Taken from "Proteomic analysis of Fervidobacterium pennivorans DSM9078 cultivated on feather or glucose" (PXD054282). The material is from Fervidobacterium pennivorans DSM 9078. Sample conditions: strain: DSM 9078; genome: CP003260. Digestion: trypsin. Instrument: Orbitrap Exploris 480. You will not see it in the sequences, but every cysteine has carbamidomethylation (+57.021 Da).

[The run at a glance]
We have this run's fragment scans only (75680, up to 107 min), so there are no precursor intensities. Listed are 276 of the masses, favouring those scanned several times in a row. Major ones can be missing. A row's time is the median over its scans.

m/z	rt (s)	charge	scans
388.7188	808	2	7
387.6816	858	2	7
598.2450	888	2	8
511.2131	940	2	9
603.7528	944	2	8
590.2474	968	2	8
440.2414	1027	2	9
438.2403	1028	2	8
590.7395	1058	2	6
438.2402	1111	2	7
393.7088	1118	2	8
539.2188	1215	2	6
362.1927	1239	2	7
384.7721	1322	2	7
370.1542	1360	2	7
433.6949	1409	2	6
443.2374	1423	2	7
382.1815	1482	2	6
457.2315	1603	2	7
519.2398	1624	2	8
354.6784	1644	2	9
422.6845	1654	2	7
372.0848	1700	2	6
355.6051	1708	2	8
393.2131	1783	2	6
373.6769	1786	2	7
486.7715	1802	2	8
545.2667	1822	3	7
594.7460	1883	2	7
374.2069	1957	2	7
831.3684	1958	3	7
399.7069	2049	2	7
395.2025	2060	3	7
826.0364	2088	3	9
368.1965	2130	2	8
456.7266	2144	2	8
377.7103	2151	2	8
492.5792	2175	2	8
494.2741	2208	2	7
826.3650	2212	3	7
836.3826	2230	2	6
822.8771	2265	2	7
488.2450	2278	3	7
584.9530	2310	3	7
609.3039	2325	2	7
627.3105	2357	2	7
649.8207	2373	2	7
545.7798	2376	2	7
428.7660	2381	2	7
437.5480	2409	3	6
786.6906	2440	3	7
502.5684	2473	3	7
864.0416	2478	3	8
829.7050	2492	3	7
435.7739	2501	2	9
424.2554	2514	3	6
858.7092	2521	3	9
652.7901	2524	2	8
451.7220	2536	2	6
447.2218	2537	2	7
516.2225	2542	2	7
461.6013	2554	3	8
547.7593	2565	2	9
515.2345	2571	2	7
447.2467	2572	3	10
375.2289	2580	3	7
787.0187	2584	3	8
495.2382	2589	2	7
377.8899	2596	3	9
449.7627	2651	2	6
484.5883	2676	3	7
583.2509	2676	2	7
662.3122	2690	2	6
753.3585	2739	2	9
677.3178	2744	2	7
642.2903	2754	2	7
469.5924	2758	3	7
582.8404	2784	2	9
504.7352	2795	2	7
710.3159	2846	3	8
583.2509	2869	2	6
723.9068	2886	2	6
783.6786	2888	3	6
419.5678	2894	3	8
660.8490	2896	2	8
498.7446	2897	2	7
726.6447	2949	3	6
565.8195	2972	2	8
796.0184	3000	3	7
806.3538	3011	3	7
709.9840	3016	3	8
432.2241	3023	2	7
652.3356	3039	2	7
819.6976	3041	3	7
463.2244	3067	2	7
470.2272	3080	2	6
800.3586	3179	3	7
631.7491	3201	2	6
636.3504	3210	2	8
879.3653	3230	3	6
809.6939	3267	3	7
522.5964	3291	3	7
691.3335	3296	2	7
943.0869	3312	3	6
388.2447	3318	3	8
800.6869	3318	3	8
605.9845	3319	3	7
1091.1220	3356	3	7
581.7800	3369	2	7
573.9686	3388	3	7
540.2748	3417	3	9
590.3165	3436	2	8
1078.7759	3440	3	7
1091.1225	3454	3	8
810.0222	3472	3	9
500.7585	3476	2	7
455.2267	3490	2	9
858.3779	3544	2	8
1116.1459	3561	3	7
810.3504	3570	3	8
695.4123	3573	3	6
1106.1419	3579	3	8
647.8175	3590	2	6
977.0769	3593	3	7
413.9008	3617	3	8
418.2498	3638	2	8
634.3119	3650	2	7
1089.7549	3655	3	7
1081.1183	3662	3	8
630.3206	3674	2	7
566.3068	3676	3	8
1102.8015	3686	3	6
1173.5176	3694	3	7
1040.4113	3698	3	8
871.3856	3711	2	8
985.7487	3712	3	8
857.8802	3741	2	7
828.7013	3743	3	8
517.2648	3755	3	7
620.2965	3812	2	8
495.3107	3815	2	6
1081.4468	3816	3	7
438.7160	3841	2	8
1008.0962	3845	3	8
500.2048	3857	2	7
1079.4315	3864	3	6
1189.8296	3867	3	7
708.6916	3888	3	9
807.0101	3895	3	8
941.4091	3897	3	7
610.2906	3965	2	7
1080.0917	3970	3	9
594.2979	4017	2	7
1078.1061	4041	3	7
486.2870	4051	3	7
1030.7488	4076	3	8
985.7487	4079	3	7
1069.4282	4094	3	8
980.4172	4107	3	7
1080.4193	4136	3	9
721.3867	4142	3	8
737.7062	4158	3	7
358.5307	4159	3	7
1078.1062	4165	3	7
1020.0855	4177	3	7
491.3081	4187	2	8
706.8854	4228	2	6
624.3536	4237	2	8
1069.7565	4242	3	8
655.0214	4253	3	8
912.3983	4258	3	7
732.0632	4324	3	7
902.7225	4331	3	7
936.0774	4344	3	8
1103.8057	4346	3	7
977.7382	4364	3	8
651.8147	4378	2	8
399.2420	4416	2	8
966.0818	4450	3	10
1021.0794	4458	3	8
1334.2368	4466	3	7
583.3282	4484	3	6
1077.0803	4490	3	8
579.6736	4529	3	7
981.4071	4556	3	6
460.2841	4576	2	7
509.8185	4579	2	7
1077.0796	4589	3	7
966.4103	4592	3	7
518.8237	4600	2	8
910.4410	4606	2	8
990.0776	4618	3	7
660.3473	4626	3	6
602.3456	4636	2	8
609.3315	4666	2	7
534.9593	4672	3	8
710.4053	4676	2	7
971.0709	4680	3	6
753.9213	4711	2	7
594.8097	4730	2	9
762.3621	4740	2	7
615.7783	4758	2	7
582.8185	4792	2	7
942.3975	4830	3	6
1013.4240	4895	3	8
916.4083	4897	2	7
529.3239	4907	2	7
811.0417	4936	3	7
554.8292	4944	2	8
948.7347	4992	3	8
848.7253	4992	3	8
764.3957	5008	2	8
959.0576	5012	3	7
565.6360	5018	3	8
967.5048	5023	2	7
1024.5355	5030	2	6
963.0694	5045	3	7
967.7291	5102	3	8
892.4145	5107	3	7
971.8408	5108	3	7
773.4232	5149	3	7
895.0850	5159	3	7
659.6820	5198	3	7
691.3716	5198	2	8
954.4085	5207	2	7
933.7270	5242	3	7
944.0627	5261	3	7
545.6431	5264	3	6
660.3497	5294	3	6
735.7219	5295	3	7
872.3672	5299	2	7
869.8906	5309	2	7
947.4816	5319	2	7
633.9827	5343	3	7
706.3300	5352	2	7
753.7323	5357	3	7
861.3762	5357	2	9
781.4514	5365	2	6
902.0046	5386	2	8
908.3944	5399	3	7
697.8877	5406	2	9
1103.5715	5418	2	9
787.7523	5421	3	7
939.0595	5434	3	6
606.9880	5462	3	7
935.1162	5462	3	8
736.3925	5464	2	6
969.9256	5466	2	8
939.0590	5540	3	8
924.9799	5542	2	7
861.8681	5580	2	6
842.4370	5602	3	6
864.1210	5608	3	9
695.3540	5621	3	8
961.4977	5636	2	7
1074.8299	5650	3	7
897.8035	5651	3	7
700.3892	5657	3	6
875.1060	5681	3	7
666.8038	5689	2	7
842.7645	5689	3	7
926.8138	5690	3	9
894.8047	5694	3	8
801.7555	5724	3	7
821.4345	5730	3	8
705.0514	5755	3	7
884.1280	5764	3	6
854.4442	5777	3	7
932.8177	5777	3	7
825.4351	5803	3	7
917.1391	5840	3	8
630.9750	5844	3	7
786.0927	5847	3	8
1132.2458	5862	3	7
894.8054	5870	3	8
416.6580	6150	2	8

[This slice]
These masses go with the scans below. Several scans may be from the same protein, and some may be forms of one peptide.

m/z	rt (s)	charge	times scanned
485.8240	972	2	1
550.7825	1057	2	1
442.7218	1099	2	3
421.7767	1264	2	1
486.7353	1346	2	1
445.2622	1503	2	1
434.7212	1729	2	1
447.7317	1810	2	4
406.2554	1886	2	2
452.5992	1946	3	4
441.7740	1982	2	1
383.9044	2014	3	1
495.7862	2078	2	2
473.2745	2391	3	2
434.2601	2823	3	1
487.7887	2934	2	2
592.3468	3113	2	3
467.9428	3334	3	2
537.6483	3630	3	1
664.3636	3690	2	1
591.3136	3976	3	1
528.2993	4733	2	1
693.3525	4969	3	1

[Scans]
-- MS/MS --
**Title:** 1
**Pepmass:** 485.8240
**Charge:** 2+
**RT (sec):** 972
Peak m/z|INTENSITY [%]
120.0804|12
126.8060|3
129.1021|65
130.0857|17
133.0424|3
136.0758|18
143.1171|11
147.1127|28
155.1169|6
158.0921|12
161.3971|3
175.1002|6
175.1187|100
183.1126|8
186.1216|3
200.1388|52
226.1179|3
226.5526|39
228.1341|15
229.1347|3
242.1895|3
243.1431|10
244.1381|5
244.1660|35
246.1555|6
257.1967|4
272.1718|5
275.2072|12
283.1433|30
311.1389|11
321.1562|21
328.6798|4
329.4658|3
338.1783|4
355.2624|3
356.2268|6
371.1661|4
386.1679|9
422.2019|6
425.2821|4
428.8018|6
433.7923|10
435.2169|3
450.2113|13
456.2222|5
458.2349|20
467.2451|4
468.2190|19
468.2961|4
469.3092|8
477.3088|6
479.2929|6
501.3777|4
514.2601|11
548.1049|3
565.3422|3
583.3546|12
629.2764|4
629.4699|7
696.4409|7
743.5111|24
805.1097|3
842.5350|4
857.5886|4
Best match: NINKLIKK
Certainty: 99%
From: Cysteine synthase (Ferpe_1992, H9UEU7)
Fragment annotation: 129.1021 [y1-H2O] | 130.0857 [y1-NH3] | 147.1127 [y1] | 200.1388 [a2] | 228.1341 [b2] | 229.1347 [b2 isotope] | 257.1967 [y2-H2O] | 275.2072 [y2] | 356.2268 [internal INK] | 428.8018 [y7^2] | 469.3092 [internal INKL] | 477.3088 [precursor-NH3^2] | 501.3777 [y4] | 565.3422 [b5-H2O] | 583.3546 [b5] | 629.4699 [y5] | 696.4409 [b6] | 743.5111 [y6]

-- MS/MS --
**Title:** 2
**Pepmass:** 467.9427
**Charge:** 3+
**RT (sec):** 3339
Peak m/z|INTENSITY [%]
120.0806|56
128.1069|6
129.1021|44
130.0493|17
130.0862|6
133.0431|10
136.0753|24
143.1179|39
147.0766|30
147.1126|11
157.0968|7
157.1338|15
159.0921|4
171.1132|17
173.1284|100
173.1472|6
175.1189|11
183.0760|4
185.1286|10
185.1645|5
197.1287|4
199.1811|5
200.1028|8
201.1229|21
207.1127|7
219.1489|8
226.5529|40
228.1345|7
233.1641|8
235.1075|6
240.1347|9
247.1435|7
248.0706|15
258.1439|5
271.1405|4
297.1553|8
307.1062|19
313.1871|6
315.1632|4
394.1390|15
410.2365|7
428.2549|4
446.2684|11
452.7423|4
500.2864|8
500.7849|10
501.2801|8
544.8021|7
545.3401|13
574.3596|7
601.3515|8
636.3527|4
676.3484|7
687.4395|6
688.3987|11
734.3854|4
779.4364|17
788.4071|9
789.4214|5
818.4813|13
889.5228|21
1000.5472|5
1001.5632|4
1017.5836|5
Best match: TVLAQAMIKEGLK
Certainty: 99%
From: Chaperonin GroEL (groEL, H9U9J6)
Fragment annotation: 129.1021 [y1-H2O] | 130.0862 [y1-NH3] | 147.1126 [y1] | 173.1284 [a2] | 201.1229 [b2] | 271.1405 [internal AQA] | 313.1871 [internal LAQ] | 428.2549 [y4-H2O] | 446.2684 [y4] | 500.2864 [y9-H2O^2] | 500.7849 [y9-NH3^2] | 544.8021 [y10^2] | 574.3596 [y5] | 601.3515 [y11^2] | 687.4395 [y6] | 818.4813 [y7] | 889.5228 [y8] | 1000.5472 [y9-NH3] | 1017.5836 [y9]

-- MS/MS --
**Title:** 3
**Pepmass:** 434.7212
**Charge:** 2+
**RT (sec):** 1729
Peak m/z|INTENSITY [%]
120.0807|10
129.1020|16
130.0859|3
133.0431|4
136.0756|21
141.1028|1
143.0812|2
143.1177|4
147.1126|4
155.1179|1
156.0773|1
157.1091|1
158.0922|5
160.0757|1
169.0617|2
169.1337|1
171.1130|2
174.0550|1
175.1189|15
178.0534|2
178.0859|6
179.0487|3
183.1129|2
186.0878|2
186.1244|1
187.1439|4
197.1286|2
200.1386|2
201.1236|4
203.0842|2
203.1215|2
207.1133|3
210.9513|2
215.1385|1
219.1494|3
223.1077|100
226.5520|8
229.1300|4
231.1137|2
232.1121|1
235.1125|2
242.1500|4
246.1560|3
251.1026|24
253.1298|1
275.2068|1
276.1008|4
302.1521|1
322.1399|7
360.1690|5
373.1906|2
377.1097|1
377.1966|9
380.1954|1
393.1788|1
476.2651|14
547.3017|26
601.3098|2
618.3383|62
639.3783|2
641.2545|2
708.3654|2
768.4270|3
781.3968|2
Best match: SYAAVMAR
Certainty: 99%
From: Cysteine synthase (Ferpe_1992, H9UEU7)
Fragment annotation: 136.0756 [Y immonium] | 143.0812 [internal AA] | 143.1177 [internal AV-CO] | 157.1091 [y1-H2O] | 158.0922 [y1-NH3] | 171.1130 [internal AV] | 175.1189 [y1] | 203.0842 [internal MA] | 223.1077 [a2] | 229.1300 [y2-NH3] | 242.1500 [internal AAV] | 246.1560 [y2] | 251.1026 [b2] | 302.1521 [internal AVM] | 322.1399 [b3] | 360.1690 [y3-NH3] | 373.1906 [internal AAVM] | 377.1966 [y3] | 393.1788 [b4] | 476.2651 [y4] | 547.3017 [y5] | 601.3098 [y6-NH3] | 618.3383 [y6] | 781.3968 [y7]

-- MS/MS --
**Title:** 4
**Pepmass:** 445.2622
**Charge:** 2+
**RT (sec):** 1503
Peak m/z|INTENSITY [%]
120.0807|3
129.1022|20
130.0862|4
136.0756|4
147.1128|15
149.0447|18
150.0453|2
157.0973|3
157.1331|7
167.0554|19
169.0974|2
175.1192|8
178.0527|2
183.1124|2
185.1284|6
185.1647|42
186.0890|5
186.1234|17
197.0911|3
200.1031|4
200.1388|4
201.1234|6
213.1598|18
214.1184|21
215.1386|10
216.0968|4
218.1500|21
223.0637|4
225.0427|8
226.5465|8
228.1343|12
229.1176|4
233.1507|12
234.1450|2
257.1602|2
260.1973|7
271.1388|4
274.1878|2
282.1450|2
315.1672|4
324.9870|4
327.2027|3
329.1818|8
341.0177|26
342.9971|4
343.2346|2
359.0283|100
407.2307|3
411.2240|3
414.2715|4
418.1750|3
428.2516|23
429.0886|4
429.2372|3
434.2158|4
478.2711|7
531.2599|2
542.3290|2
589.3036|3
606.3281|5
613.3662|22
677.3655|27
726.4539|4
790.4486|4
Best match: VLAQAM(+15.99)IK
Certainty: 99%
From: Chaperonin GroEL (groEL, H9U9J6)
Fragment annotation: 129.1022 [y1-H2O] | 130.0862 [y1-NH3] | 147.1128 [y1] | 185.1647 [a2] | 213.1598 [b2] | 260.1973 [y2] | 271.1388 [internal AQA] | 343.2346 [y3-CH4SO] | 407.2307 [y3] | 414.2715 [y4-CH4SO] | 418.1750 [internal AQAM(+15.99)] | 478.2711 [y4] | 542.3290 [y5-CH4SO] | 589.3036 [y5-NH3] | 606.3281 [y5] | 613.3662 [y6-CH4SO] | 677.3655 [y6] | 726.4539 [y7-CH4SO] | 790.4486 [y7]

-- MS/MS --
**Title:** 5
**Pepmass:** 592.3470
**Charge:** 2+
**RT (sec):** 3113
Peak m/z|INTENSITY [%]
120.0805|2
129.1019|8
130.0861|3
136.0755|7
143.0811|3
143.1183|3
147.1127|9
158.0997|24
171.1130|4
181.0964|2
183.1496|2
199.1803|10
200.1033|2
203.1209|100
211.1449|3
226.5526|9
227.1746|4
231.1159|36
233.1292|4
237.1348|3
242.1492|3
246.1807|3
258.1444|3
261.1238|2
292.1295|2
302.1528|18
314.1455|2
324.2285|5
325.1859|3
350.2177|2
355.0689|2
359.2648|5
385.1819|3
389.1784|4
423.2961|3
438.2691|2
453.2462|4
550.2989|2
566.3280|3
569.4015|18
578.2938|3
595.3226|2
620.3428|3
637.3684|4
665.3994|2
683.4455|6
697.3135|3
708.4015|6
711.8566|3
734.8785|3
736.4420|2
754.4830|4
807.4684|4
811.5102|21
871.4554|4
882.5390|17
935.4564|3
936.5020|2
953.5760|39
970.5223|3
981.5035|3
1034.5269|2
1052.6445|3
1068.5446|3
Best match: MVAAGANPILVK
Certainty: 99%
From: Chaperonin GroEL (groEL, H9U9J6)
Fragment annotation: 129.1019 [y1-H2O] | 130.0861 [y1-NH3] | 143.0811 [internal AA] | 143.1183 [internal VA-CO] | 147.1127 [y1] | 171.1130 [internal VA] | 183.1496 [internal PI-CO] | 199.1803 [internal IL-CO] | 200.1033 [internal AAG] | 203.1209 [a2] | 211.1449 [internal PI] | 227.1746 [internal IL] | 231.1159 [b2] | 242.1492 [internal VAA] | 246.1807 [y2] | 302.1528 [b3] | 314.1455 [internal AGAN] | 324.2285 [internal PIL] | 325.1859 [internal NPI] | 359.2648 [y3] | 423.2961 [internal PILV] | 438.2691 [internal NPIL] | 569.4015 [y5] | 683.4455 [y6] | 754.4830 [y7] | 811.5102 [y8] | 882.5390 [y9] | 953.5760 [y10] | 1052.6445 [y11]

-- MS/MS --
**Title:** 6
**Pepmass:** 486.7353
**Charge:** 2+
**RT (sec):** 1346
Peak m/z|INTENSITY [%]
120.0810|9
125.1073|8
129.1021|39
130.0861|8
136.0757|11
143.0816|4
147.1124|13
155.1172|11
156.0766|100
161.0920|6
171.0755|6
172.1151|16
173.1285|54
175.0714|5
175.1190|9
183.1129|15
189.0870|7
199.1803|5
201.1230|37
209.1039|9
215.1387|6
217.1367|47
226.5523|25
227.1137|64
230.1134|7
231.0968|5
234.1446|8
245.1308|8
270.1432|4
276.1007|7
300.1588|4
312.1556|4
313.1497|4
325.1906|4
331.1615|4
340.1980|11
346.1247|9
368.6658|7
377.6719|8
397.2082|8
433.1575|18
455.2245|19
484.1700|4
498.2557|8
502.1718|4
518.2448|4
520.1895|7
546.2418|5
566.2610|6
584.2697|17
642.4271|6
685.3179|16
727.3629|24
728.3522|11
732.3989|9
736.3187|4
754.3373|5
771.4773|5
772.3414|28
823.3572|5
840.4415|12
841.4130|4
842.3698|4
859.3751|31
Best match: LSSTEDIAH
Certainty: 99%
From: Chaperonin GroEL (groEL, H9U9J6)
Fragment annotation: 156.0766 [y1] | 161.0920 [internal ST-CO] | 171.0755 [internal ST-H2O] | 173.1285 [a2] | 175.0714 [internal SS] | 183.1129 [b2-H2O] | 189.0870 [internal ST] | 201.1230 [b2] | 209.1039 [y2-H2O] | 227.1137 [y2] | 231.0968 [internal TE] | 270.1432 [b3-H2O] | 340.1980 [y3] | 346.1247 [internal TED] | 377.6719 [y7-H2O^2] | 433.1575 [internal STED] | 455.2245 [y4] | 518.2448 [b5] | 566.2610 [y5-H2O] | 584.2697 [y5] | 685.3179 [y6] | 728.3522 [b7-H2O] | 754.3373 [y7-H2O] | 772.3414 [y7] | 859.3751 [y8]

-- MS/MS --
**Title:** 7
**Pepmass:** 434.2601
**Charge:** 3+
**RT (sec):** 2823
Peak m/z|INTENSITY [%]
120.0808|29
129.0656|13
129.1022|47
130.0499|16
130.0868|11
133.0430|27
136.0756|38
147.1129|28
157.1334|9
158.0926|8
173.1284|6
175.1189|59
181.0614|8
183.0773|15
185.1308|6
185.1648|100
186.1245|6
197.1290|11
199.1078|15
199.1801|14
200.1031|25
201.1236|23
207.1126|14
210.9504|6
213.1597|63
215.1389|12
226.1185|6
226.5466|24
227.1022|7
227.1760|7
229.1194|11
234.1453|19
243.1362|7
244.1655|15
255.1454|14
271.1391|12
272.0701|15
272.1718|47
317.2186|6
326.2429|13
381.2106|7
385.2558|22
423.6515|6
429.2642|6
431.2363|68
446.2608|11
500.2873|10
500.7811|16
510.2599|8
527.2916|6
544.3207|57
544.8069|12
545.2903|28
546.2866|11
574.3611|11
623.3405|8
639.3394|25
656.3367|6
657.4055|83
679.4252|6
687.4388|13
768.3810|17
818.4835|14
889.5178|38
Compared with scan 2, the neutral mass is about 101.05 Da lighter. Recurring here: that scan's y1, y4, y5, y6, y7, y8 and y10^2.
Best match: VLAQAMIKEGLK
Certainty: 99%
From: Chaperonin GroEL (groEL, H9U9J6)
Fragment annotation: 129.1022 [y1-H2O] | 130.0868 [y1-NH3] | 147.1129 [y1] | 185.1648 [a2] | 213.1597 [b2] | 271.1391 [internal AQA] | 317.2186 [y3] | 446.2608 [y4] | 500.2873 [y9-H2O^2] | 500.7811 [y9-NH3^2] | 544.8069 [y10^2] | 574.3611 [y5] | 687.4388 [y6] | 818.4835 [y7] | 889.5178 [y8]

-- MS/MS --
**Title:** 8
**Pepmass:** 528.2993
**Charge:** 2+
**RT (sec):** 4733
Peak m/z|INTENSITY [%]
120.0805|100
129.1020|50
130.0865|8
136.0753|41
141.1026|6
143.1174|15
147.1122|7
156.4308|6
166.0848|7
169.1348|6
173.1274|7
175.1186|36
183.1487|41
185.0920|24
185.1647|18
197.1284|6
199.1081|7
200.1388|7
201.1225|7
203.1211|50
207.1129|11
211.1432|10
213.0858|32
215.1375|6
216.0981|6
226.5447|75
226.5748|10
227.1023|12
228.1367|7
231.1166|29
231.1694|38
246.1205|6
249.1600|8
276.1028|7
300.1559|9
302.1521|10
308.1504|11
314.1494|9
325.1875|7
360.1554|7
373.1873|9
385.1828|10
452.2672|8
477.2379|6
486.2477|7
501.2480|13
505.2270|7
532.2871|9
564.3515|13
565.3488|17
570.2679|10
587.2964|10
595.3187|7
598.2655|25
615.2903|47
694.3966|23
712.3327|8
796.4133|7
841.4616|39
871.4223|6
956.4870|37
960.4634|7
Relative to scan 5, the neutral mass is about 128.10 Da lighter. The peaks in common include that scan's b2 and b3. Shifted by that mass: that scan's y3 to 231.1694 (y2 here).
Best match: MVAAGANPILV
Certainty: 99%
From: Chaperonin GroEL (groEL, H9U9J6)
Fragment annotation: 203.1211 [a2] | 231.1166 [b2] | 231.1694 [y2] | 302.1521 [b3] | 325.1875 [internal NPI] | 373.1873 [b4] | 501.2480 [b6] | 587.2964 [a7] | 598.2655 [b7-NH3] | 615.2903 [b7] | 712.3327 [b8]

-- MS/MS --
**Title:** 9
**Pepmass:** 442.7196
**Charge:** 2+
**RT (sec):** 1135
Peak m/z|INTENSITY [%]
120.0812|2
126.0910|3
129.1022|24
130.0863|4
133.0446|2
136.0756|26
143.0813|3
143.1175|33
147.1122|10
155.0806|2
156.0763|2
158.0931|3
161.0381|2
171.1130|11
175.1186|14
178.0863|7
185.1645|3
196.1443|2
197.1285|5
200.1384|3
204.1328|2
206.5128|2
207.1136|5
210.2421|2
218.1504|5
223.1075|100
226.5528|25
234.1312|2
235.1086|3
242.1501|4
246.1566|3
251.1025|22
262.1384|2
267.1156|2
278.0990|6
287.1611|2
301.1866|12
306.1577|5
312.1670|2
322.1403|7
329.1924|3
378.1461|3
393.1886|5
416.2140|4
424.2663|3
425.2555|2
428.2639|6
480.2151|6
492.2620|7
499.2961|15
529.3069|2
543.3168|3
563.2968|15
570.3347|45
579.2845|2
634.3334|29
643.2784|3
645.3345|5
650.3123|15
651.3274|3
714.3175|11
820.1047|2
Relative to scan 3, the neutral mass is about 16.00 Da heavier. Shared peaks include that scan's b2, b3, y1 and y2. Shifted by that mass: scan 3's y3 to 393.1886, y4 to 492.2620, y5 to 563.2968, y6 to 634.3334.
Best match: SYAAVM(+15.99)AR
Certainty: 99%
From: Cysteine synthase (Ferpe_1992, H9UEU7)
Fragment annotation: 136.0756 [Y immonium] | 143.0813 [internal AA] | 143.1175 [internal AV-CO] | 158.0931 [y1-NH3] | 171.1130 [internal AV] | 175.1186 [y1] | 207.1136 [internal YA-CO] | 223.1075 [a2] | 235.1086 [internal YA] | 242.1501 [internal AAV] | 246.1566 [y2] | 251.1025 [b2] | 322.1403 [b3] | 329.1924 [y3-CH4SO] | 393.1886 [y3] | 428.2639 [y4-CH4SO] | 492.2620 [y4] | 499.2961 [y5-CH4SO] | 563.2968 [y5] | 570.3347 [y6-CH4SO] | 634.3334 [y6]

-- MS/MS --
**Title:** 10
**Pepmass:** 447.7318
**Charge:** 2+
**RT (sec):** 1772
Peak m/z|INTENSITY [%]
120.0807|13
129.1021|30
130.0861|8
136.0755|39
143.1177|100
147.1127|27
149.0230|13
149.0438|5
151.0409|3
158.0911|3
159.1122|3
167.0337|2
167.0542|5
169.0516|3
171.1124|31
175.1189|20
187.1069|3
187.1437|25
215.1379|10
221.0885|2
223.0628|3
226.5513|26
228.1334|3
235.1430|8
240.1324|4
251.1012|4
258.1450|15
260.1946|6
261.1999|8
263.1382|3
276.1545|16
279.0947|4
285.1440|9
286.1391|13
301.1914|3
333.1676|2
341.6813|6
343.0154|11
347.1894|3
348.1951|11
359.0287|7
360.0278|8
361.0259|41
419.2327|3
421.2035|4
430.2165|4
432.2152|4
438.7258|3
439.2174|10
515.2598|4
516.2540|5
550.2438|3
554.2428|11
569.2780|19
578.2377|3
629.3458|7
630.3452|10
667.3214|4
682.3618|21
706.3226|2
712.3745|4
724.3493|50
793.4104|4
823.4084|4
Best match: AVGIDYEK
Certainty: 99%
From: Cysteine synthase (Ferpe_1992, H9UEU7)
Fragment annotation: 129.1021 [y1-H2O] | 130.0861 [y1-NH3] | 136.0755 [Y immonium] | 143.1177 [a2] | 147.1127 [y1] | 171.1124 [b2] | 228.1334 [b3] | 251.1012 [internal DY-CO] | 258.1450 [y2-H2O] | 276.1545 [y2] | 279.0947 [internal DY] | 286.1391 [internal GID] | 421.2035 [y3-H2O] | 438.7258 [precursor-H2O^2] | 439.2174 [y3] | 554.2428 [y4] | 667.3214 [y5] | 724.3493 [y6]

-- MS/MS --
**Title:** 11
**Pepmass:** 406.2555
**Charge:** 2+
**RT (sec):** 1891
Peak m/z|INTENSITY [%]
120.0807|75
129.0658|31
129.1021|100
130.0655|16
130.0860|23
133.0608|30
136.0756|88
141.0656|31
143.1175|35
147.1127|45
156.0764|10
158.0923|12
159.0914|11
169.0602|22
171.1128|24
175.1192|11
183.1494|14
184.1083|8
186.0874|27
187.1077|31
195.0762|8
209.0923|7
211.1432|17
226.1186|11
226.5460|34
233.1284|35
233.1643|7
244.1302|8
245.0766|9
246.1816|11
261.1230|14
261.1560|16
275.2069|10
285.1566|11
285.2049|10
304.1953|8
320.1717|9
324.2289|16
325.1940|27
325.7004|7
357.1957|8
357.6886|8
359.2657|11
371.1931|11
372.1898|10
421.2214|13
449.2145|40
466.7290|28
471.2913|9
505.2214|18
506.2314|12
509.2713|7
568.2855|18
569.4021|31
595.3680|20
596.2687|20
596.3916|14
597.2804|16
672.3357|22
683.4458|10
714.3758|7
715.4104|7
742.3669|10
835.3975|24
Compared with scan 5, this peptide measures about 372.18 Da lighter. Shared peaks include that scan's y1, y2, y3, y5 and y6.
Best match: GANPILVK
Certainty: 70%
From: Chaperonin GroEL (groEL, H9U9J6), if the peptide is right
Fragment annotation: 129.0658 [b2] | 129.1021 [y1-H2O] | 130.0860 [y1-NH3] | 147.1127 [y1] | 246.1816 [y2] | 285.2049 [y5^2] | 359.2657 [y3] | 569.4021 [y5] | 683.4458 [y6]

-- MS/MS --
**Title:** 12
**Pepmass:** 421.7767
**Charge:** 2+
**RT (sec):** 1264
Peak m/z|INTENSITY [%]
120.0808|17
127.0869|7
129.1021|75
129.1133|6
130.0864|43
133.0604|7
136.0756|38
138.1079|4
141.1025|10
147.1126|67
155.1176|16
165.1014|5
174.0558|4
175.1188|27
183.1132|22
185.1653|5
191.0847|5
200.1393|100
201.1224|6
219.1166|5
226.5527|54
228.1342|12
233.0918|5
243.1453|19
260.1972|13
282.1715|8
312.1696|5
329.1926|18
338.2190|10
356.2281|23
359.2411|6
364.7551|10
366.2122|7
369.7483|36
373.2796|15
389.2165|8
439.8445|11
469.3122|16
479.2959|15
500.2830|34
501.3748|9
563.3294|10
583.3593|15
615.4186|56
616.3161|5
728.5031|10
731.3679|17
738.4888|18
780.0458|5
Relative to scan 1, the neutral mass is about 128.09 Da lighter. Shared peaks include that scan's b2, b5 and y1. Moved by the same mass, divided by the ion's charge: that scan's y4 to 373.2796 (y3 here), y5 to 501.3748 (y4 here), y6 to 615.4186 (y5 here), y7^2 to 364.7551 (y6^2 here).
Best match: NINKLIK
Certainty: 99%
From: Cysteine synthase (Ferpe_1992, H9UEU7)
Fragment annotation: 129.1021 [y1-H2O] | 130.0864 [y1-NH3] | 147.1126 [y1] | 200.1393 [a2] | 228.1342 [b2] | 260.1972 [y2] | 356.2281 [internal INK] | 364.7551 [y6^2] | 373.2796 [y3] | 469.3122 [internal INKL] | 501.3748 [y4] | 583.3593 [b5] | 615.4186 [y5] | 728.5031 [y6]

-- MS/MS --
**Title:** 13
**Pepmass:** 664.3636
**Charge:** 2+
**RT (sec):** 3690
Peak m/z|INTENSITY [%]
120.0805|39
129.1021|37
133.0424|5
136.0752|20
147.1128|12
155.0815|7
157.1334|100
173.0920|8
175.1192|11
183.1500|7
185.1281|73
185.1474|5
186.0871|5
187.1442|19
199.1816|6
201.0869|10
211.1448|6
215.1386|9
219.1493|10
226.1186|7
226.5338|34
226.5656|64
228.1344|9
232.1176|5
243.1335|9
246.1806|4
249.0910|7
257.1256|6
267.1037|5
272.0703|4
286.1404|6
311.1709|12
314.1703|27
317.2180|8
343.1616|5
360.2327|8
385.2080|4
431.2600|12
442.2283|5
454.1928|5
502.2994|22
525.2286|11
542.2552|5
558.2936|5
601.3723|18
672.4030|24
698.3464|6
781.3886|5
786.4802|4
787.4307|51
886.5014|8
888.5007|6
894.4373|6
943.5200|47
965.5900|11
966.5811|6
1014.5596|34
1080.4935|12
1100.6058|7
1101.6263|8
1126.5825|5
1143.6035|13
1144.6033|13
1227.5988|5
Best match: ALEAGVDAVANAVK
Certainty: 99%
From: Chaperonin GroEL (groEL, H9U9J6)
Fragment annotation: 129.1021 [y1-H2O] | 147.1128 [y1] | 157.1334 [a2] | 173.0920 [internal EA-CO] | 185.1281 [b2] | 186.0871 [internal AN] | 201.0869 [internal EA] | 215.1386 [internal LE-CO] | 228.1344 [internal AGV] | 243.1335 [internal LE] | 246.1806 [y2] | 257.1256 [internal ANA] | 286.1404 [internal VDA] | 314.1703 [b3] | 317.2180 [y3] | 343.1616 [internal AGVD] | 385.2080 [b4] | 431.2600 [y4] | 442.2283 [b5] | 502.2994 [y5] | 601.3723 [y6] | 672.4030 [y7] | 787.4307 [y8] | 886.5014 [y9] | 943.5200 [y10] | 1014.5596 [y11] | 1126.5825 [y12-NH3] | 1143.6035 [y12] | 1144.6033 [y12 isotope]

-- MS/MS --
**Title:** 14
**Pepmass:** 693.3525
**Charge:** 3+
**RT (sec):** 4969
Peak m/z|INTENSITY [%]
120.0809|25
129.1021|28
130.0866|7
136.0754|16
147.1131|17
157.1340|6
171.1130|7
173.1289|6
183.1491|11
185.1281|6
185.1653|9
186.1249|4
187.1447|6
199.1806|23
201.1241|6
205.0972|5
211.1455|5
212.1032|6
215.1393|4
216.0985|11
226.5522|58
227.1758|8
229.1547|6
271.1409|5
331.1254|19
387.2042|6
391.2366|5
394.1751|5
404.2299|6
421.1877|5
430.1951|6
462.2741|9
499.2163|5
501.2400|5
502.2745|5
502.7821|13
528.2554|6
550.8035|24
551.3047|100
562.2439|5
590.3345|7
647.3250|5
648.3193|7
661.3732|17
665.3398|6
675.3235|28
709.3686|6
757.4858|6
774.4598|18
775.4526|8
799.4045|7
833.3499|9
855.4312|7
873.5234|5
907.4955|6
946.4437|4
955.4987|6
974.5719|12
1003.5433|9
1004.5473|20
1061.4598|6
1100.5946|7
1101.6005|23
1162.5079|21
Best match: TNDVAGDGTTTATVLAQAMIK
Certainty: 99%
From: Chaperonin GroEL (groEL, H9U9J6)
Fragment annotation: 129.1021 [y1-H2O] | 130.0866 [y1-NH3] | 147.1131 [y1] | 216.0985 [b2] | 331.1254 [b3] | 391.2366 [y3] | 430.1951 [b4] | 462.2741 [y4] | 590.3345 [y5] | 661.3732 [y6] | 774.4598 [y7] | 873.5234 [y8] | 974.5719 [y9]

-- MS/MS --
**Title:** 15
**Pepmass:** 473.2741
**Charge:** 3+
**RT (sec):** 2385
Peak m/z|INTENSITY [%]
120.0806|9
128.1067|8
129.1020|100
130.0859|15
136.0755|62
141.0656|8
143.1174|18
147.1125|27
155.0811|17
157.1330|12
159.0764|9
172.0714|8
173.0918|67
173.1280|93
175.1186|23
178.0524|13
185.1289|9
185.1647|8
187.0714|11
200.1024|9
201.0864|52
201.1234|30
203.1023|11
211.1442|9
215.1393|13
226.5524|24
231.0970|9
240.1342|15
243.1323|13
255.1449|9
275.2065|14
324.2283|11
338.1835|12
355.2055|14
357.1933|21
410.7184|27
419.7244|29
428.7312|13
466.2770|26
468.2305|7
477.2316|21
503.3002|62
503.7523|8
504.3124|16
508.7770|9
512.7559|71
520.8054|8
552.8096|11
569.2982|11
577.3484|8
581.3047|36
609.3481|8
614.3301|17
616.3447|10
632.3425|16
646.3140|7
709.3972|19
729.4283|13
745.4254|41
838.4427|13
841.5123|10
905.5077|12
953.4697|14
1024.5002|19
Against scan 2, this peptide measures about 15.99 Da heavier. Recurring here: scan 2's b2 and y1. Moved by the same mass, divided by the ion's charge: scan 2's y8 to 905.5077, y10^2 to 552.8096, y11^2 to 609.3481.
Best match: TVLAQAM(+15.99)IKEGLK
Certainty: 60%
From: Chaperonin GroEL (groEL, H9U9J6), if the peptide is right
Fragment annotation: 129.1020 [y1-H2O] | 130.0859 [y1-NH3] | 147.1125 [y1] | 173.1280 [a2] | 201.1234 [b2] | 508.7770 [y9-NH3^2] | 520.8054 [y10-CH4SO^2] | 552.8096 [y10^2] | 577.3484 [y11-CH4SO^2] | 609.3481 [y11^2] | 841.5123 [y8-CH4SO] | 905.5077 [y8]

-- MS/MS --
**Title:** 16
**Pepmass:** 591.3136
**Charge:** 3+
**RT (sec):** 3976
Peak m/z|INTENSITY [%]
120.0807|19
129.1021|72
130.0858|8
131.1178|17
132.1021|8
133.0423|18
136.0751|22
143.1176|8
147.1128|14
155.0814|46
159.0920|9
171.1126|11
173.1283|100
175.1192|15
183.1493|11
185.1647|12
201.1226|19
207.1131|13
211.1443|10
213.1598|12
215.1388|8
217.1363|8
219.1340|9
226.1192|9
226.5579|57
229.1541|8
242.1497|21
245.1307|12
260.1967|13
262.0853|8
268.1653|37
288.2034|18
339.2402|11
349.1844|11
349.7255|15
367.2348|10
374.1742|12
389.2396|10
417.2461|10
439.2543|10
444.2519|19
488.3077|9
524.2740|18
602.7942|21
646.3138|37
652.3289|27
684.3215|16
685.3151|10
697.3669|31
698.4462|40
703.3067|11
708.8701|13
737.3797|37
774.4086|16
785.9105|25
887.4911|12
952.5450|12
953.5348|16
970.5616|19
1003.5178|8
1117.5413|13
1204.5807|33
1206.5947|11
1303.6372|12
Best match: IQAETCVGNTPLVELK
Certainty: 99%
From: Cysteine synthase (Ferpe_1992, H9UEU7)
Fragment annotation: 129.1021 [y1-H2O] | 130.0858 [y1-NH3] | 133.0423 [C(cam) immonium] | 147.1128 [y1] | 242.1497 [b2] | 260.1967 [y2] | 349.7255 [y6^2] | 389.2396 [y3] | 488.3077 [y4] | 698.4462 [y6] | 703.3067 [b6] | 952.5450 [y9-H2O] | 953.5348 [y9-NH3] | 970.5616 [y9]
Probable second peptide in the scan: SIPGLVSDDLKNDELR (3+, m/z 590.98): 175.1192 [y1] | 201.1226 [b2] | 288.2034 [y2] | 417.2461 [y3] | 646.3138 [y5] | 774.4086 [y6] | 887.4911 [y7] | 1117.5413 [y9] | 1204.5807 [y10]

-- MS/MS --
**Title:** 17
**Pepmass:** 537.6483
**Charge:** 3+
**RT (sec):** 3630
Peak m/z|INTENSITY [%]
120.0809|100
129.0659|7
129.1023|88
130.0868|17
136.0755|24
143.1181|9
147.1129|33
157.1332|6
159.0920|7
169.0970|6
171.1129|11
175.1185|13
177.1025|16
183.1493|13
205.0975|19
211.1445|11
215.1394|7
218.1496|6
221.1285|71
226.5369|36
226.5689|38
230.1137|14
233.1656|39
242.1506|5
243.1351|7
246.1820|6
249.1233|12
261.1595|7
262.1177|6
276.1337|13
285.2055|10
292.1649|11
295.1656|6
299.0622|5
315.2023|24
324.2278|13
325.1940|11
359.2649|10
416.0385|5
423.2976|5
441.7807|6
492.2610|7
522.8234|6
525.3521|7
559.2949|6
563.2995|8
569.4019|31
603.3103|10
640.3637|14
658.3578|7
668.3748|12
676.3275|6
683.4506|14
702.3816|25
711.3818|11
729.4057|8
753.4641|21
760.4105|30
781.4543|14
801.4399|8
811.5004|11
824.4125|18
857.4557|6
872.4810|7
Compared with scan 5, the neutral mass is about 427.24 Da heavier. Shared peaks include scan 5's y1, y2, y3, y5, y6 and y8. Moved by the same mass: scan 5's b2 to 658.3578 (b6 here), b3 to 729.4057 (b7 here).
Best match: EGLKMVAAGANPILVK
Certainty: 99%
From: Chaperonin GroEL (groEL, H9U9J6)
Fragment annotation: 129.1023 [y1-H2O] | 130.0868 [y1-NH3] | 147.1129 [y1] | 246.1820 [y2] | 285.2055 [y5^2] | 359.2649 [y3] | 441.7807 [y9^2] | 559.2949 [b5] | 569.4019 [y5] | 658.3578 [b6] | 683.4506 [y6] | 711.3818 [b7-H2O] | 729.4057 [b7] | 811.5004 [y8] | 857.4557 [b9]

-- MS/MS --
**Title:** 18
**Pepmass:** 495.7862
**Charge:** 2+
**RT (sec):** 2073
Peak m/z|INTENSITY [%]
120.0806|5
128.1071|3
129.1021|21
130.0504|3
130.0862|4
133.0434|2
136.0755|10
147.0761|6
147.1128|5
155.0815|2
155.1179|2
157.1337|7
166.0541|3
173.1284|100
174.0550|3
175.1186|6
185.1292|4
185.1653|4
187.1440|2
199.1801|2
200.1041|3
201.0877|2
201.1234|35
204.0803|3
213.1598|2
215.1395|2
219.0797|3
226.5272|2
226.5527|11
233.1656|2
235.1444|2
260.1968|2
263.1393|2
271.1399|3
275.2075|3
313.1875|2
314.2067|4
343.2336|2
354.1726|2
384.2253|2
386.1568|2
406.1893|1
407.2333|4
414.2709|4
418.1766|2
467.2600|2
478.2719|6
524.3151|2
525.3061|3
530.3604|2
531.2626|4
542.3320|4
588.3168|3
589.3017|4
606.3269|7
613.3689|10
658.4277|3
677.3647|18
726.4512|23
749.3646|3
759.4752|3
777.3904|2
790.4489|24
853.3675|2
Relative to scan 4, the neutral mass is about 101.05 Da heavier. The peaks in common include that scan's y1, y2, y3, y4, y5, y6 and y7. Moved by the same mass: that scan's b2 to 314.2067 (b3 here).
Best match: TVLAQAM(+15.99)IK
Certainty: 99%
From: Chaperonin GroEL (groEL, H9U9J6)
Fragment annotation: 129.1021 [y1-H2O] | 130.0862 [y1-NH3] | 147.1128 [y1] | 157.1337 [internal LA-CO] | 173.1284 [a2] | 185.1292 [internal LA] | 185.1653 [internal VL-CO] | 200.1041 [internal AQ] | 201.1234 [b2] | 213.1598 [internal VL] | 219.0797 [internal AM(+15.99)] | 260.1968 [y2] | 271.1399 [internal AQA] | 313.1875 [internal LAQ] | 314.2067 [b3] | 343.2336 [y3-CH4SO] | 384.2253 [internal LAQA] | 407.2333 [y3] | 414.2709 [y4-CH4SO] | 418.1766 [internal AQAM(+15.99)] | 478.2719 [y4] | 542.3320 [y5-CH4SO] | 589.3017 [y5-NH3] | 606.3269 [y5] | 613.3689 [y6-CH4SO] | 677.3647 [y6] | 726.4512 [y7-CH4SO] | 790.4489 [y7]

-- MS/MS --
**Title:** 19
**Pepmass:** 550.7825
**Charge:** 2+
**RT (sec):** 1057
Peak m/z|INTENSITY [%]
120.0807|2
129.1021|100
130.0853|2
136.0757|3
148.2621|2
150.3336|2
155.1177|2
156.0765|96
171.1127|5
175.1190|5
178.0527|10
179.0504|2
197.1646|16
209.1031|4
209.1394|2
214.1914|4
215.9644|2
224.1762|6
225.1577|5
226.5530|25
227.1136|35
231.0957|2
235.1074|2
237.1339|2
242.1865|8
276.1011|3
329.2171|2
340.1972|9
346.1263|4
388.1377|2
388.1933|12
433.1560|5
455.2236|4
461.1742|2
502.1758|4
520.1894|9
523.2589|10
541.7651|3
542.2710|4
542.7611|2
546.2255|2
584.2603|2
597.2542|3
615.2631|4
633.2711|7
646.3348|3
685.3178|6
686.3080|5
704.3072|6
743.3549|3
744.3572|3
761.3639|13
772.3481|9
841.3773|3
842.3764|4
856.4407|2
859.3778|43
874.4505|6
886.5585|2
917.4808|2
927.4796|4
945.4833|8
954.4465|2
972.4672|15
Against scan 6, the neutral mass is about 128.09 Da heavier. Recurring here: that scan's y1, y2, y3, y4, y5, y6, y7 and y8. Shifted by that mass: that scan's b2 to 329.2171 (b3 here), b5 to 646.3348 (b6 here).
Best match: KLSSTEDIAH
Certainty: 99%
From: Chaperonin GroEL (groEL, H9U9J6)
Fragment annotation: 156.0765 [y1] | 209.1031 [y2-H2O] | 214.1914 [a2] | 224.1762 [b2-H2O] | 225.1577 [b2-NH3] | 227.1136 [y2] | 231.0957 [internal TE] | 242.1865 [b2] | 329.2171 [b3] | 340.1972 [y3] | 346.1263 [internal TED] | 433.1560 [internal STED] | 455.2236 [y4] | 542.2710 [precursor-NH3^2] | 584.2603 [y5] | 646.3348 [b6] | 685.3178 [y6] | 743.3549 [b7-H2O] | 761.3639 [b7] | 772.3481 [y7] | 841.3773 [y8-H2O] | 856.4407 [b8-H2O] | 859.3778 [y8] | 874.4505 [b8] | 927.4796 [b9-H2O] | 945.4833 [b9] | 954.4465 [y9-H2O] | 972.4672 [y9]

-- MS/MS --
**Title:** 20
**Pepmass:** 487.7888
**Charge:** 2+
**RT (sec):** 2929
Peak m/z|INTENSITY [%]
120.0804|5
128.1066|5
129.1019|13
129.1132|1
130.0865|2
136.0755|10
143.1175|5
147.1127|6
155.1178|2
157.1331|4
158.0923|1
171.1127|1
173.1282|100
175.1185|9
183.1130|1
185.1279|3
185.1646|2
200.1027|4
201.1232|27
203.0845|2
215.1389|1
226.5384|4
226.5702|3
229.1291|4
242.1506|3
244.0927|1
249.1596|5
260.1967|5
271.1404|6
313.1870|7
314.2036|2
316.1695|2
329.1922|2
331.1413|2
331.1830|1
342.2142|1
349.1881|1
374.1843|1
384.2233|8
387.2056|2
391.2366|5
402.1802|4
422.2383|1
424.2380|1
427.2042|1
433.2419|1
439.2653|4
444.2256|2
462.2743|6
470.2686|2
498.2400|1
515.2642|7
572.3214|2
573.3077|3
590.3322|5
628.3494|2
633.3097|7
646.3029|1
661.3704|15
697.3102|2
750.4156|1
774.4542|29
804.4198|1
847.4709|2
Relative to scan 18, this peptide measures about 15.99 Da lighter. Shared peaks include that scan's b2, b3, y1 and y2. Shifted by that mass: scan 18's y3 to 391.2366, y4 to 462.2743, y5 to 590.3322, y6 to 661.3704, y7 to 774.4542.
Best match: TVLAQAMIK
Certainty: 99%
From: Chaperonin GroEL (groEL, H9U9J6)
Fragment annotation: 129.1019 [y1-H2O] | 130.0865 [y1-NH3] | 147.1127 [y1] | 157.1331 [internal LA-CO] | 173.1282 [a2] | 183.1130 [b2-H2O] | 185.1279 [internal LA] | 200.1027 [internal AQ] | 201.1232 [b2] | 203.0845 [internal AM] | 260.1967 [y2] | 271.1404 [internal AQA] | 313.1870 [internal LAQ] | 314.2036 [b3] | 316.1695 [internal AMI] | 331.1413 [internal QAM] | 384.2233 [internal LAQA] | 391.2366 [y3] | 402.1802 [internal AQAM] | 444.2256 [internal QAMI] | 462.2743 [y4] | 573.3077 [y5-NH3] | 590.3322 [y5] | 661.3704 [y6] | 774.4542 [y7]

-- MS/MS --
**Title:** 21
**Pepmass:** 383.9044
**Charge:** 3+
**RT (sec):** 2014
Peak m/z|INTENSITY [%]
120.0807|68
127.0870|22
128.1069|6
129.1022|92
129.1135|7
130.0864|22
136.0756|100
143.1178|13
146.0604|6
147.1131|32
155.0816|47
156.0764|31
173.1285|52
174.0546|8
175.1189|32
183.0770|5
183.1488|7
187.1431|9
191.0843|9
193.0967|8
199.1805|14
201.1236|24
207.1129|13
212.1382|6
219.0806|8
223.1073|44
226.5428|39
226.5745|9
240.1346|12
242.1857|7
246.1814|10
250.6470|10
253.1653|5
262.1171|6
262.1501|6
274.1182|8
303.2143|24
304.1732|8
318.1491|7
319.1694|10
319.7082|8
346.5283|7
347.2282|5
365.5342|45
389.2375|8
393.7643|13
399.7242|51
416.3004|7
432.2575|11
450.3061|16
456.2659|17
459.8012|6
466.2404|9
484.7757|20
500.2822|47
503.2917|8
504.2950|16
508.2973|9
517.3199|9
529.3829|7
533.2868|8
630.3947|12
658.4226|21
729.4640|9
Best match: SYLKELIKR
Certainty: 99%
From: Cysteine synthase (Ferpe_1992, H9UEU7)
Fragment annotation: 129.1135 [R immonium] | 136.0756 [Y immonium] | 175.1189 [y1] | 223.1073 [a2] | 303.2143 [y2] | 393.7643 [y6^2] | 416.3004 [y3] | 450.3061 [y7^2] | 529.3829 [y4] | 658.4226 [y5]

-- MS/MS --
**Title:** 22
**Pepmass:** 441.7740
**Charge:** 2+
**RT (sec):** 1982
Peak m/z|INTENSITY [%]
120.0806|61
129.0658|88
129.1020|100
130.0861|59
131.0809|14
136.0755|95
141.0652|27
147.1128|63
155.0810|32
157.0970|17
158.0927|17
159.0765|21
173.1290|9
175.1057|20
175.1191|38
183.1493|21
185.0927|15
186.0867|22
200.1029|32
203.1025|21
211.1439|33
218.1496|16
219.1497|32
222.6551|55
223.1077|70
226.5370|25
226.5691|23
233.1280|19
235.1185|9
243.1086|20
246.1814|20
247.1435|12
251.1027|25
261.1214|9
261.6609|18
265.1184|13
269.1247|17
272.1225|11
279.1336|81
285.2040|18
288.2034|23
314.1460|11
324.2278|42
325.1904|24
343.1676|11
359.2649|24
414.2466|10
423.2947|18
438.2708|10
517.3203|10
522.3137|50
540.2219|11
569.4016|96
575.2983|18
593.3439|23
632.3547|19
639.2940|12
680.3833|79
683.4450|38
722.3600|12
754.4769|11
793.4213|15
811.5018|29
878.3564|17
Relative to scan 5, this peptide measures about 301.15 Da lighter. Shared peaks include that scan's y1, y2, y3, y5, y6, y7 and y8.
Best match: AGANPILVK
Certainty: 99%
From: Chaperonin GroEL (groEL, H9U9J6)
Fragment annotation: 129.0658 [b2] | 129.1020 [y1-H2O] | 130.0861 [y1-NH3] | 147.1128 [y1] | 200.1029 [b3] | 243.1086 [internal GAN] | 246.1814 [y2] | 285.2040 [y5^2] | 314.1460 [b4] | 324.2278 [internal PIL] | 359.2649 [y3] | 423.2947 [internal PILV] | 438.2708 [internal NPIL] | 569.4016 [y5] | 683.4450 [y6] | 754.4769 [y7] | 811.5018 [y8]

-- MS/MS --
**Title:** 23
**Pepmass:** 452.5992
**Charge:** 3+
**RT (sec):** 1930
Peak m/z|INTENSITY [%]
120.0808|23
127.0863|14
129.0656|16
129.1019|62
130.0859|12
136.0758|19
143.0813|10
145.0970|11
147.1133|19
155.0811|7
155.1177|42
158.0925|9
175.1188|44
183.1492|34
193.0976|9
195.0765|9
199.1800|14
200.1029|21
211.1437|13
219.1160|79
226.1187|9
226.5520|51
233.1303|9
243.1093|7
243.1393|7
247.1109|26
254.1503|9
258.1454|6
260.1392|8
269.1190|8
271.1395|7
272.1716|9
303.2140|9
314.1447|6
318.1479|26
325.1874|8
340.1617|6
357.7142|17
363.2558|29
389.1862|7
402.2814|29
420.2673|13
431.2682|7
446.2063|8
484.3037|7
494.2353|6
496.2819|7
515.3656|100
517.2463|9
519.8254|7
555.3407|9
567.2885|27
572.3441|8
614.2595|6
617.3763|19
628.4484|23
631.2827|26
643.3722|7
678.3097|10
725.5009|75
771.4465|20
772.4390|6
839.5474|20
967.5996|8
Best match: M(+15.99)VAAGANPILVKR
Certainty: 99%
From: Chaperonin GroEL (groEL, H9U9J6)
Fragment annotation: 129.0656 [internal AG] | 143.0813 [internal AA] | 158.0925 [y1-NH3] | 175.1188 [y1] | 183.1492 [internal PI-CO] | 200.1029 [internal AAG] | 211.1437 [internal PI] | 219.1160 [a2] | 243.1093 [internal GAN] | 247.1109 [b2] | 254.1503 [b3-CH4SO] | 271.1395 [internal AAGA] | 303.2140 [y2] | 314.1447 [internal AGAN] | 318.1479 [b3] | 325.1874 [b4-CH4SO] | 340.1617 [internal GANP] | 363.2558 [y6^2] | 389.1862 [b4] | 402.2814 [y3] | 431.2682 [precursor-CH4SO^3] | 446.2063 [b5] | 484.3037 [y9^2] | 515.3656 [y4] | 517.2463 [b6] | 519.8254 [y10^2] | 555.3407 [y11^2] | 567.2885 [b7-CH4SO] | 614.2595 [b7-NH3] | 628.4484 [y5] | 631.2827 [b7] | 725.5009 [y6] | 839.5474 [y7] | 967.5996 [y9]

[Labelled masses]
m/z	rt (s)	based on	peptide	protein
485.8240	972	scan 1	NINKLIKK	Cysteine synthase (H9UEU7)
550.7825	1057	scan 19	KLSSTEDIAH	groEL
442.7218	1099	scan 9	SYAAVM(+15.99)AR	Cysteine synthase (H9UEU7)
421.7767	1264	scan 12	NINKLIK	Cysteine synthase (H9UEU7)
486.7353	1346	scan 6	LSSTEDIAH	groEL
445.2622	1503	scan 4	VLAQAM(+15.99)IK	groEL
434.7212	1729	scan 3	SYAAVMAR	Cysteine synthase (H9UEU7)
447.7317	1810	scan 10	AVGIDYEK	Cysteine synthase (H9UEU7)
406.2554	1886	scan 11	GANPILVK (uncertain)	groEL, if the peptide is right
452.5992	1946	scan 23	M(+15.99)VAAGANPILVKR	groEL
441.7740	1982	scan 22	AGANPILVK	groEL
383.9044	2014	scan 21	SYLKELIKR	Cysteine synthase (H9UEU7)
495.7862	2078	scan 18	TVLAQAM(+15.99)IK	groEL
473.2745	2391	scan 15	TVLAQAM(+15.99)IKEGLK (uncertain)	groEL, if the peptide is right
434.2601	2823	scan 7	VLAQAMIKEGLK	groEL
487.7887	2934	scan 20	TVLAQAMIK	groEL
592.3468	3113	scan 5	MVAAGANPILVK	groEL
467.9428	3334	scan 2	TVLAQAMIKEGLK	groEL
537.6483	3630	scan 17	EGLKMVAAGANPILVK	groEL
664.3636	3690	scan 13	ALEAGVDAVANAVK	groEL
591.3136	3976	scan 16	IQAETCVGNTPLVELK	Cysteine synthase (H9UEU7)
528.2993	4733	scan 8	MVAAGANPILV	groEL
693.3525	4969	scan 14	TNDVAGDGTTTATVLAQAMIK	groEL

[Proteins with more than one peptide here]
- Scans 1, 3, 9, 10, 12, 16 and 21: 6 peptides of Cysteine synthase (Ferpe_1992, H9UEU7). These scans cover residues 6-13, 21-28, 55-78 and 429-437 of its 473 residues.
- Scans 2, 4, 5, 6, 7, 8, 13, 14, 17, 18, 19, 20, 22 and 23: 13 peptides of Chaperonin GroEL (groEL, H9U9J6). These scans cover residues 14-27, 80-117 and 136-145 of its 538 residues. Scans 11 and 15 may belong here too.